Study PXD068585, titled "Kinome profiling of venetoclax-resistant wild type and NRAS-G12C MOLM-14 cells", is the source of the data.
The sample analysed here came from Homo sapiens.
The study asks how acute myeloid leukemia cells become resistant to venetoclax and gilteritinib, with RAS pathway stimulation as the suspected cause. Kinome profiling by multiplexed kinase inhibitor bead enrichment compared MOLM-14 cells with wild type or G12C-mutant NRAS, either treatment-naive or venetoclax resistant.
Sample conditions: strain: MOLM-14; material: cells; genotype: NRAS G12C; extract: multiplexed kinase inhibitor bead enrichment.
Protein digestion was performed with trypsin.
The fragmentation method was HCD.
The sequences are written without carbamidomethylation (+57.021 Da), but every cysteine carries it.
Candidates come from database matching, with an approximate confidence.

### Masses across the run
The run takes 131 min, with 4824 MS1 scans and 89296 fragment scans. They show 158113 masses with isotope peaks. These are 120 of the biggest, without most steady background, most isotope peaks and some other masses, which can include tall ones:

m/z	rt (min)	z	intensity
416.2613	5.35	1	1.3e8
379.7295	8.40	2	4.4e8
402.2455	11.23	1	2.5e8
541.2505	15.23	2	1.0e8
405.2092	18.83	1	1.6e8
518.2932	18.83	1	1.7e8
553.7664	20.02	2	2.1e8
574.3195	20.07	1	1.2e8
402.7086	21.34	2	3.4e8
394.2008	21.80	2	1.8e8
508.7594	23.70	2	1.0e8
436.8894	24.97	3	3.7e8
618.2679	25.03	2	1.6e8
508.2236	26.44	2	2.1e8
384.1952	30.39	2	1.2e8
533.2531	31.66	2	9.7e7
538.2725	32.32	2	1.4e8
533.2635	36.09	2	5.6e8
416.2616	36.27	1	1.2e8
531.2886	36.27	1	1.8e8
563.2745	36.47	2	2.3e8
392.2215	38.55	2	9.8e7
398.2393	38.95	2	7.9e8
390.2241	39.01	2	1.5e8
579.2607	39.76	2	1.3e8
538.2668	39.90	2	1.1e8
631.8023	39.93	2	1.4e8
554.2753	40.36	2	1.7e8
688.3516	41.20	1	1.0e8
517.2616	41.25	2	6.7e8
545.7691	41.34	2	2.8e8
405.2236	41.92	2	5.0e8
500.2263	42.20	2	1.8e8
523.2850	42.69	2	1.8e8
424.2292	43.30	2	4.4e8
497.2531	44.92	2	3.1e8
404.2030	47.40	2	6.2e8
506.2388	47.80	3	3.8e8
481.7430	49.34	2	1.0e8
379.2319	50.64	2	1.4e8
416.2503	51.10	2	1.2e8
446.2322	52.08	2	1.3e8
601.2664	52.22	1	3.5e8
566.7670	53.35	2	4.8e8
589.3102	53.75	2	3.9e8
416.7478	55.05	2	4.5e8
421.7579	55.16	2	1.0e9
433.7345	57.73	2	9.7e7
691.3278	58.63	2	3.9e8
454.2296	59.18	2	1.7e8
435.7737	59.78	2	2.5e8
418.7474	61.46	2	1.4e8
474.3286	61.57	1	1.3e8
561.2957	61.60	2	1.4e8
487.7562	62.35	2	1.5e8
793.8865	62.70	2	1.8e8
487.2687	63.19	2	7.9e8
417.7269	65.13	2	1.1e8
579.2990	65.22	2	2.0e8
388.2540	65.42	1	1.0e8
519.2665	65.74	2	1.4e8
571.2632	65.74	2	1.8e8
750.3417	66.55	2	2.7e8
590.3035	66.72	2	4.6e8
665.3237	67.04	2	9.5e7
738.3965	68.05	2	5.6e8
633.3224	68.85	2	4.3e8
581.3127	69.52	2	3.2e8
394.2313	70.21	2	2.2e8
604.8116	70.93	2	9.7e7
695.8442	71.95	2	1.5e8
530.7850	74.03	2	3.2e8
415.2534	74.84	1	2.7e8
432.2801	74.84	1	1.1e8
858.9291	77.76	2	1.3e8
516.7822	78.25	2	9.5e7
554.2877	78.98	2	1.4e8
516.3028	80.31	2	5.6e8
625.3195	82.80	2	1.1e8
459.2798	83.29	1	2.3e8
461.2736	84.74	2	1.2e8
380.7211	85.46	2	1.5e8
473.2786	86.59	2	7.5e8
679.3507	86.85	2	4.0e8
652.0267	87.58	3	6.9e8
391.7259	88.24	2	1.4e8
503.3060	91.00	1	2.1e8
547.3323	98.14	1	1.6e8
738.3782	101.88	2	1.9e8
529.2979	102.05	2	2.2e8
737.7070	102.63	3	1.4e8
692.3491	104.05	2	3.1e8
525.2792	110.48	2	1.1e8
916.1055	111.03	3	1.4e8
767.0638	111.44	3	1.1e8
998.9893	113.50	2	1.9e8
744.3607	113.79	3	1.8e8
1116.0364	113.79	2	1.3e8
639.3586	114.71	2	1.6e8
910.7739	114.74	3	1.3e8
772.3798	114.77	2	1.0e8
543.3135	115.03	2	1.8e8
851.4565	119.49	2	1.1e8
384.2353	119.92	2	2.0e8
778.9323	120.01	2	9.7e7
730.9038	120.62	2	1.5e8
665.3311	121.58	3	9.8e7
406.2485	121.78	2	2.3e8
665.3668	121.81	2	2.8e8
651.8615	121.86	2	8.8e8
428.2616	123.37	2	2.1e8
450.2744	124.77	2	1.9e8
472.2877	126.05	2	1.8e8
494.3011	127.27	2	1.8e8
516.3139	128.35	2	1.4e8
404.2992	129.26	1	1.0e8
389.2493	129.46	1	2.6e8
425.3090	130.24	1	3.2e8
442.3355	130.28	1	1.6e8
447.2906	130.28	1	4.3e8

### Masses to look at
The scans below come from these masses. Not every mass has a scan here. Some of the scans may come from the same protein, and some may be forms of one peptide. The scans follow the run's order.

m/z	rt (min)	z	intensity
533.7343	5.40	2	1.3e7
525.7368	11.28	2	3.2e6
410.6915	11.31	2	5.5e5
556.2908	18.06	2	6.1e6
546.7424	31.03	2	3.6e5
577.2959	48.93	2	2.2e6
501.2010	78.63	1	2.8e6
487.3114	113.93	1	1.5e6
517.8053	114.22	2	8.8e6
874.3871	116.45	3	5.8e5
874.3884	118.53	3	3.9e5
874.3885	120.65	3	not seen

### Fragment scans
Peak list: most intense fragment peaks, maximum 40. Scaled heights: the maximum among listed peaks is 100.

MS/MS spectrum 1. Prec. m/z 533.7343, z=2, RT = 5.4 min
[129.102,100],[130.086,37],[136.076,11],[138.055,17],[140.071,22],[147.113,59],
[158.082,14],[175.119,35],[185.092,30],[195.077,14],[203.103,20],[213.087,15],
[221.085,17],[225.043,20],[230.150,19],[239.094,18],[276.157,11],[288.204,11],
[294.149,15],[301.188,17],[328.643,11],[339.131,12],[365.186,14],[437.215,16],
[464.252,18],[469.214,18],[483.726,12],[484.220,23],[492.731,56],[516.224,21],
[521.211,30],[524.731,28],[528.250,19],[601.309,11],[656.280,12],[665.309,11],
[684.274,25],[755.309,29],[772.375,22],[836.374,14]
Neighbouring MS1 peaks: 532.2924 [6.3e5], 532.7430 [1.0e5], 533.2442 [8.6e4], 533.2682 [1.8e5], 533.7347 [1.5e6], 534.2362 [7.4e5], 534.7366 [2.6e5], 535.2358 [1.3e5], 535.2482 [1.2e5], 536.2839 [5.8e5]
Rank 1: ETGNHYAM[Oxidation]K
Confidence: very strong, 99%
Marked peaks:
m/z 147.113: y1 +K
m/z 294.149: y2 +M[Oxidation]
m/z 365.186: y3 +A
m/z 528.250: y4 +Y
m/z 665.309: y5 +H
m/z 836.374: y7 +GN
m/z 469.214: y8^2 +T
m/z 129.102: y1-H2O
m/z 130.086: y1-NH3
m/z 230.150: y2-CH4SO
m/z 301.188: y3-CH4SO
m/z 464.252: y4-CH4SO
m/z 601.309: y5-CH4SO
m/z 772.375: y7-CH4SO
m/z 437.215: y8-CH4SO^2
m/z 213.087: b2-H2O
m/z 521.211: b5-H2O
m/z 684.274: b6-H2O
m/z 755.309: b7-H2O
m/z 203.103: a2
m/z 524.731: p-H2O^2
m/z 136.076: immonium Y

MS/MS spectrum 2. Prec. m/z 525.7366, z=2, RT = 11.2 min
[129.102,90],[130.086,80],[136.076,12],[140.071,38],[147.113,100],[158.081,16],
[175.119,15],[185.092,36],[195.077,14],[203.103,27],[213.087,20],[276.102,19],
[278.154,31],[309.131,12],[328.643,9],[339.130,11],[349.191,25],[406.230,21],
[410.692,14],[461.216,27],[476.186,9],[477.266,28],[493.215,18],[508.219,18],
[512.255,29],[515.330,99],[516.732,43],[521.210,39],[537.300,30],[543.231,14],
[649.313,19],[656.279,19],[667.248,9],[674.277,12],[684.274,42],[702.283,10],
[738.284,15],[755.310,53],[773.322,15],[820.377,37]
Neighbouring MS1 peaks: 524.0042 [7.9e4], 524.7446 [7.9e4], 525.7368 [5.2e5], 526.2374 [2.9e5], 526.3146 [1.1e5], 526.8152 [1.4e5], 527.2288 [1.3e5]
Relative to scan 1, this peptide measures about 16.00 Da lighter. The peaks in common include that scan's y1. Moved by the same mass: scan 1's y2 to 278.154, y3 to 349.191, y4 to 512.255, y5 to 649.313, y7 to 820.377.
Rank 1: ETGNHYAMK
Confidence: very strong, 99%
Marked peaks:
m/z 147.113: y1 +K
m/z 278.154: y2 +M
m/z 349.191: y3 +A
m/z 512.255: y4 +Y
m/z 649.313: y5 +H
m/z 820.377: y7 +GN
m/z 410.692: y7^2
m/z 461.216: y8^2 +T
m/z 702.283: b6
m/z 773.322: b7 +A
m/z 129.102: y1-H2O
m/z 130.086: y1-NH3
m/z 213.087: b2-H2O
m/z 521.210: b5-H2O
m/z 684.274: b6-H2O
m/z 755.310: b7-H2O
m/z 203.103: a2
m/z 516.732: p-H2O^2
m/z 309.131: internal-GNH
m/z 136.076: immonium Y

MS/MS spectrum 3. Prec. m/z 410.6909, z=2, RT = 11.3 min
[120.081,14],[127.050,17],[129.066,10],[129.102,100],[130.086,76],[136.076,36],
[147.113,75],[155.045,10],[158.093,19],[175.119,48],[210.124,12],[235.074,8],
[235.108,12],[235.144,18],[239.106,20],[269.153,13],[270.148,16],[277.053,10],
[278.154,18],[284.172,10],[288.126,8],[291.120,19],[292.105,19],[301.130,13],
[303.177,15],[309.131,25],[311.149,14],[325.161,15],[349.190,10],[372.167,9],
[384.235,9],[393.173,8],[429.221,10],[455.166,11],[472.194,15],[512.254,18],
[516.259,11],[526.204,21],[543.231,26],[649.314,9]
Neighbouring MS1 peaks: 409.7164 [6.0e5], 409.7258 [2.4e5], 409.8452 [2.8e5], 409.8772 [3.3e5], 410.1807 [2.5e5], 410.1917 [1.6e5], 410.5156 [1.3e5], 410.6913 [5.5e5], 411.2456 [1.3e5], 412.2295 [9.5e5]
Compared with scan 2, the neutral mass is about 230.09 Da lighter. The two peak together, so the shorter may have broken off the longer in the ion source. Recurring here: scan 2's y1, y2, y3, y4 and y5. Shifted by that mass: scan 2's b6 to 472.194 (b4 here), b7 to 543.231 (b5 here).
Rank 1: GNHYAMK
Confidence: very strong, 99%
Marked peaks:
m/z 147.113: y1 +K
m/z 278.154: y2 +M
m/z 349.190: y3 +A
m/z 512.254: y4 +Y
m/z 649.314: y5 +H
m/z 325.161: y5^2
m/z 309.131: b3 +GNH
m/z 472.194: b4 +Y
m/z 543.231: b5 +A
m/z 129.102: y1-H2O
m/z 130.086: y1-NH3
m/z 155.045: b2-NH3
m/z 291.120: b3-H2O
m/z 292.105: b3-NH3
m/z 455.166: b4-NH3
m/z 526.204: b5-NH3
m/z 235.108: internal-YA
m/z 301.130: internal-HY
m/z 372.167: internal-HYA
m/z 136.076: immonium Y

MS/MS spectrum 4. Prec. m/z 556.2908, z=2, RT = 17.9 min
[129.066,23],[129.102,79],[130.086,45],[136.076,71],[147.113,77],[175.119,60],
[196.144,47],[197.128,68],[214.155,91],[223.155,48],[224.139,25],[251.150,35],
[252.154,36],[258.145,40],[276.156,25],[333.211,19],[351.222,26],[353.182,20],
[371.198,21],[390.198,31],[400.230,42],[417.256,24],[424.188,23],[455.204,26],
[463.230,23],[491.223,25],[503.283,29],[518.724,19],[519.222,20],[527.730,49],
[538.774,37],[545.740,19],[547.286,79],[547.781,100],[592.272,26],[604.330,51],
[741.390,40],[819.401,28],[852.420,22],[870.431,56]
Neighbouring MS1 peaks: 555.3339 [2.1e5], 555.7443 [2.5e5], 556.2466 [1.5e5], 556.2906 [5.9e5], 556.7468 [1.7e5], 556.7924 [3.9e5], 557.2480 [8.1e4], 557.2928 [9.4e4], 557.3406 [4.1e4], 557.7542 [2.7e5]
Rank 1: QIEHTLNEK
Confidence: very strong, 99%
Marked peaks:
m/z 147.113: y1 +K
m/z 276.156: y2 +E
m/z 390.198: y3 +N
m/z 503.283: y4 +L
m/z 604.330: y5 +T
m/z 741.390: y6 +H
m/z 870.431: y7 +E
m/z 129.102: y1-H2O
m/z 130.086: y1-NH3
m/z 258.145: y2-H2O
m/z 852.420: y7-H2O
m/z 224.139: b2-H2O
m/z 353.182: b3-H2O
m/z 491.223: b4-NH3
m/z 592.272: b5-NH3
m/z 819.401: b7-NH3
m/z 214.155: a2
m/z 547.286: p-H2O^2
m/z 547.781: p-NH3^2

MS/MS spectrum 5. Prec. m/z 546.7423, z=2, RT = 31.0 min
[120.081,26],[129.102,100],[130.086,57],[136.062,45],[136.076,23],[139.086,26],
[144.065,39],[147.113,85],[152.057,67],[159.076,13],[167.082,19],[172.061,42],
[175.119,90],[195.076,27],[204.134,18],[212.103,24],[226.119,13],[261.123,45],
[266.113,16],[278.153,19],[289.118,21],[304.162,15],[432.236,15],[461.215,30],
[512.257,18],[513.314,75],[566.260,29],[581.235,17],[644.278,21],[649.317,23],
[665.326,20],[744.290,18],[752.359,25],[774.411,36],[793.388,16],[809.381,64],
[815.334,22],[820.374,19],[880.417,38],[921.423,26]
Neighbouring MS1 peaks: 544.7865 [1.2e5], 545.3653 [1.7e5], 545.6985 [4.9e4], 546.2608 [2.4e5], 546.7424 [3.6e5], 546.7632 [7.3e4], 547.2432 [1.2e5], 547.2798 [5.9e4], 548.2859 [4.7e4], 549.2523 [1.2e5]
Against scan 2, the neutral mass is about 42.01 Da heavier. Shared peaks include that scan's y1, y2, y4, y5, y7 and y8^2. Shifted by that mass: that scan's b6 to 744.290, b7 to 815.334.
Rank 1: [Acetyl]-ETGNHYAMK
Confidence: strong, 90%
Marked peaks:
m/z 147.113: y1 +K
m/z 278.153: y2 +M
m/z 512.257: y4 +YA
m/z 649.317: y5 +H
m/z 820.374: y7 +GN
m/z 921.423: y8 +T
m/z 461.215: y8^2
m/z 172.061: b1 +[Acetyl]-E
m/z 581.235: b5
m/z 744.290: b6 +Y
m/z 815.334: b7 +A
m/z 129.102: y1-H2O
m/z 130.086: y1-NH3
m/z 261.123: y2-NH3
m/z 144.065: a1
m/z 136.076: immonium Y

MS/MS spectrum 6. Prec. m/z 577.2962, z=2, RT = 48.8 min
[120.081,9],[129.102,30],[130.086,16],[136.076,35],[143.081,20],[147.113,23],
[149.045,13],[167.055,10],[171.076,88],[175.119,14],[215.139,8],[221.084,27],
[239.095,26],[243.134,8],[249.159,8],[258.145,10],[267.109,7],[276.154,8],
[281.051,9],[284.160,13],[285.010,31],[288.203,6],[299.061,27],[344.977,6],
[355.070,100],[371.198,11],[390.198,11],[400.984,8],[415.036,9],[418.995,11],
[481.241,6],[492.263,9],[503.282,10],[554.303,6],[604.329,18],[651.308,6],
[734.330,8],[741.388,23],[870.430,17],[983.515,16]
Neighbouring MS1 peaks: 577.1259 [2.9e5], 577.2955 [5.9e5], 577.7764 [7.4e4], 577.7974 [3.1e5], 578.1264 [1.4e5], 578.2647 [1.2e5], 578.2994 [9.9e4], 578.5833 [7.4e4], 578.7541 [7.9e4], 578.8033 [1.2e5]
Compared with scan 4, this peptide measures about 42.01 Da heavier. Recurring here: that scan's y1, y2, y3, y4, y5, y6 and y7.
Rank 1: [Acetyl]-QIEHTLNEK
Confidence: strong, 90%
Marked peaks:
m/z 147.113: y1 +K
m/z 276.154: y2 +E
m/z 390.198: y3 +N
m/z 503.282: y4 +L
m/z 604.329: y5 +T
m/z 741.388: y6 +H
m/z 371.198: y6^2
m/z 870.430: y7 +E
m/z 983.515: y8 +I
m/z 492.263: y8^2
m/z 171.076: b1 +[Acetyl]-Q
m/z 284.160: b2 +I
m/z 651.308: b5 +EHT
m/z 129.102: y1-H2O
m/z 130.086: y1-NH3
m/z 258.145: y2-H2O
m/z 143.081: a1
m/z 215.139: internal-TL
m/z 243.134: internal-IE
m/z 267.109: internal-EH
m/z 481.241: internal-IEHT

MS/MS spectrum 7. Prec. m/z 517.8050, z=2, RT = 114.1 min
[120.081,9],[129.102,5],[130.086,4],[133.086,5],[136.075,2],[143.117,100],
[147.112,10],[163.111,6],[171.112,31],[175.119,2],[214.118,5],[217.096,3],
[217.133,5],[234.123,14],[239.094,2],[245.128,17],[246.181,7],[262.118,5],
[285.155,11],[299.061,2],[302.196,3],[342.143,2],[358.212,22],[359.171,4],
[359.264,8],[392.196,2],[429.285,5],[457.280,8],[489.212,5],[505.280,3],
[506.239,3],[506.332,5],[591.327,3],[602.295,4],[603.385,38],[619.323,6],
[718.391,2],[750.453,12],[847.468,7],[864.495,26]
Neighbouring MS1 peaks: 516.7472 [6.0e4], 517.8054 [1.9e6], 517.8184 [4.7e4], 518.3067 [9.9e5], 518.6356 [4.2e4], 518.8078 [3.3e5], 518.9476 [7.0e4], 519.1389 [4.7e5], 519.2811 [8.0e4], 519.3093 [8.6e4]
Rank 1: AVNFPFLVK
Confidence: very strong, 99%
Marked peaks:
m/z 147.112: y1 +K
m/z 246.181: y2 +V
m/z 359.264: y3 +L
m/z 506.332: y4 +F
m/z 603.385: y5 +P
m/z 302.196: y5^2
m/z 750.453: y6 +F
m/z 864.495: y7 +N
m/z 171.112: b2 +AV
m/z 285.155: b3 +N
m/z 129.102: y1-H2O
m/z 130.086: y1-NH3
m/z 847.468: y7-NH3
m/z 143.117: a2
m/z 214.118: internal-VN
m/z 217.133: internal-FP-CO
m/z 234.123: internal-NF-CO
m/z 245.128: internal-FP
m/z 262.118: internal-NF
m/z 358.212: internal-PFL
m/z 359.171: internal-NFP
m/z 392.196: internal-FPF
m/z 457.280: internal-PFLV
m/z 505.280: internal-FPFL
m/z 506.239: internal-NFPF
m/z 120.081: immonium F

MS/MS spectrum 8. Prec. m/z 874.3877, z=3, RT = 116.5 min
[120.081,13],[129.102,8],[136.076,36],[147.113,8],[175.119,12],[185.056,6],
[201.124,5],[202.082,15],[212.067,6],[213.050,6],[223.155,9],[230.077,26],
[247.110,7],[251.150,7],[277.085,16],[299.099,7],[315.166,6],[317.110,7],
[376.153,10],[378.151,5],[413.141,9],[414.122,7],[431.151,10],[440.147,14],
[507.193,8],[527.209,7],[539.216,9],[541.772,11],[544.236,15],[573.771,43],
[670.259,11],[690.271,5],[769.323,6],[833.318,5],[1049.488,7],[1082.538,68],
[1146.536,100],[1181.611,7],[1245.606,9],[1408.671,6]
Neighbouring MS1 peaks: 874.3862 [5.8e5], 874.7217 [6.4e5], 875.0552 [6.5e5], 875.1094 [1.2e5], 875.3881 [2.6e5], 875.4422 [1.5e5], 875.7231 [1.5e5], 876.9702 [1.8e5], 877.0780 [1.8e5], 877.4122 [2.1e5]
Rank 1: DNSNLYMVM[Oxidation]EYVPGGEM[Oxidation]FSHLR
Confidence: weak, 50%
Close rivals: DNSNLYM[Oxidation]VMEYVPGGEM[Oxidation]FSHLR - weak, 40%
Too few site-determining ions to place the modification firmly.
Marked peaks for the leading candidate:
m/z 175.119: y1 +R
m/z 1049.488: y9
m/z 1146.536: y10 +P
m/z 573.771: y10^2
m/z 1245.606: y11 +V
m/z 1408.671: y12 +Y
m/z 230.077: b2 +DN
m/z 317.110: b3 +S
m/z 431.151: b4 +N
m/z 544.236: b5 +L
m/z 1082.538: y10-CH4SO
m/z 541.772: y10-CH4SO^2
m/z 1181.611: y11-CH4SO
m/z 212.067: b2-H2O
m/z 213.050: b2-NH3
m/z 299.099: b3-H2O
m/z 413.141: b4-H2O
m/z 414.122: b4-NH3
m/z 527.209: b5-NH3
m/z 690.271: b6-NH3
m/z 202.082: a2
m/z 223.155: internal-HL-CO
m/z 247.110: internal-VM[Oxidation]
m/z 251.150: internal-HL
m/z 277.085: internal-M[Oxidation]E
m/z 315.166: internal-SNL
m/z 376.153: internal-VM[Oxidation]E
m/z 378.151: internal-MVM[Oxidation]
m/z 440.147: internal-M[Oxidation]EY
m/z 507.193: internal-MVM[Oxidation]E
m/z 539.216: internal-VM[Oxidation]EY
m/z 120.081: immonium F
m/z 136.076: immonium Y

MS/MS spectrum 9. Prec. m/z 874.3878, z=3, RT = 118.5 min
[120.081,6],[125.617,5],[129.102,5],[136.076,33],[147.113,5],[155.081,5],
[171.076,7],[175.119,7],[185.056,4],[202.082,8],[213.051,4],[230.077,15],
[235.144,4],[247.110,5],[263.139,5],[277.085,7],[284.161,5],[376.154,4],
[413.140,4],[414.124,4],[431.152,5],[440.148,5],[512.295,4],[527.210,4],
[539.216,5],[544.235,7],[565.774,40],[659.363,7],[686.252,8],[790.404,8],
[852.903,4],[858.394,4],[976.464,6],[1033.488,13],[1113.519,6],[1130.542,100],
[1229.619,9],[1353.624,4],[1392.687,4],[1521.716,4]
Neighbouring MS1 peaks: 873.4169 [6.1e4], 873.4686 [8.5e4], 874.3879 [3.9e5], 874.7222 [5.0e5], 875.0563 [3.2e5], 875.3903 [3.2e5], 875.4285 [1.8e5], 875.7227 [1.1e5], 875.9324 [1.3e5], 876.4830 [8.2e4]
Rank 1: DNSNLYM[Oxidation]VM[Oxidation]EYVPGGEMFSHLR
Confidence: very strong, 99%
Marked peaks:
m/z 175.119: y1 +R
m/z 512.295: y4 +SHL
m/z 659.363: y5 +F
m/z 790.404: y6 +M
m/z 976.464: y8 +GE
m/z 1033.488: y9 +G
m/z 1130.542: y10 +P
m/z 565.774: y10^2
m/z 1229.619: y11 +V
m/z 1521.716: y13 +EY
m/z 230.077: b2 +DN
m/z 431.152: b4 +SN
m/z 544.235: b5 +L
m/z 1113.519: y10-NH3
m/z 213.051: b2-NH3
m/z 413.140: b4-H2O
m/z 414.124: b4-NH3
m/z 527.210: b5-NH3
m/z 202.082: a2
m/z 155.081: internal-PG
m/z 235.144: internal-YV-CO
m/z 247.110: internal-M[Oxidation]V
m/z 263.139: internal-YV
m/z 277.085: internal-M[Oxidation]E
m/z 376.154: internal-VM[Oxidation]E
m/z 440.148: internal-M[Oxidation]EY
m/z 539.216: internal-VM[Oxidation]EY
m/z 120.081: immonium F
m/z 136.076: immonium Y

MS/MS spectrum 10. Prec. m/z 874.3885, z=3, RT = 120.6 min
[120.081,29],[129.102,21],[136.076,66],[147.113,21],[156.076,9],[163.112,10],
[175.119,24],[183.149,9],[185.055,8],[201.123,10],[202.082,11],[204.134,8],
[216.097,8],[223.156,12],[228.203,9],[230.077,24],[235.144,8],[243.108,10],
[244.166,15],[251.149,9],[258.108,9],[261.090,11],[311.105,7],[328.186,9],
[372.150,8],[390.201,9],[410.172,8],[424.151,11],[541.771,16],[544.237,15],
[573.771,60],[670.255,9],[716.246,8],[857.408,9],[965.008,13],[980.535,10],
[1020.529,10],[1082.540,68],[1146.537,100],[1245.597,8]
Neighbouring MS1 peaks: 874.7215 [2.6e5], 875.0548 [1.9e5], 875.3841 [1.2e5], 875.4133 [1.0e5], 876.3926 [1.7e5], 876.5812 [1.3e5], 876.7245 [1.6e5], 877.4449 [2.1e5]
Rank 1: DNSNLYMVM[Oxidation]EYVPGGEM[Oxidation]FSHLR
Confidence: very weak, 20%
Close rivals: DNSNLYM[Oxidation]VMEYVPGGEM[Oxidation]FSHLR - very weak, 20%
Too few site-determining ions to place the modification firmly.
Marked peaks for the leading candidate:
m/z 175.119: y1 +R
m/z 1146.537: y10
m/z 573.771: y10^2
m/z 1245.597: y11 +V
m/z 230.077: b2 +DN
m/z 544.237: b5 +SNL
m/z 1082.540: y10-CH4SO
m/z 541.771: y10-CH4SO^2
m/z 202.082: a2
m/z 223.156: internal-HL-CO
m/z 251.149: internal-HL
m/z 424.151: internal-EM[Oxidation]F
m/z 120.081: immonium F
m/z 136.076: immonium Y

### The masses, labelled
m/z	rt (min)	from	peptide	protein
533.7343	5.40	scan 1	ETGNHYAM[Oxidation]K	PRKACA
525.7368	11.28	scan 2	ETGNHYAMK	PRKACA
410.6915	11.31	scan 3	GNHYAMK	PRKACA
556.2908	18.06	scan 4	QIEHTLNEK	PRKACA (or a close relative)
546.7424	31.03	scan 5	[Acetyl]-ETGNHYAMK	PRKACA
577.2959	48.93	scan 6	[Acetyl]-QIEHTLNEK	PRKACA (or a close relative)
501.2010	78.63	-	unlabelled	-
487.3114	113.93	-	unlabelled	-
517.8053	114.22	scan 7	AVNFPFLVK	PRKACA
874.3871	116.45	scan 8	DNSNLYMVM[Oxidation]EYVPGGEM[Oxidation]FSHLR (site uncertain)	PRKACA (or a close relative)
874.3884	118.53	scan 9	DNSNLYM[Oxidation]VM[Oxidation]EYVPGGEMFSHLR	PRKACA (or a close relative)
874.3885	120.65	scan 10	DNSNLYMVM[Oxidation]EYVPGGEM[Oxidation]FSHLR (only a guess)	PRKACA (or a close relative), if the peptide is right

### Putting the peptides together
- Scans 1, 2, 3, 4, 5, 6, 7, 8 and 9: 5 peptides of cAMP-dependent protein kinase catalytic subunit alpha (PRKACA, P17612). These scans cover residues 65-73, 85-93, 98-106 and 113-134 of its 351 residues. 2 of the peptides could also come from a close relative. Scan 10 may belong here too.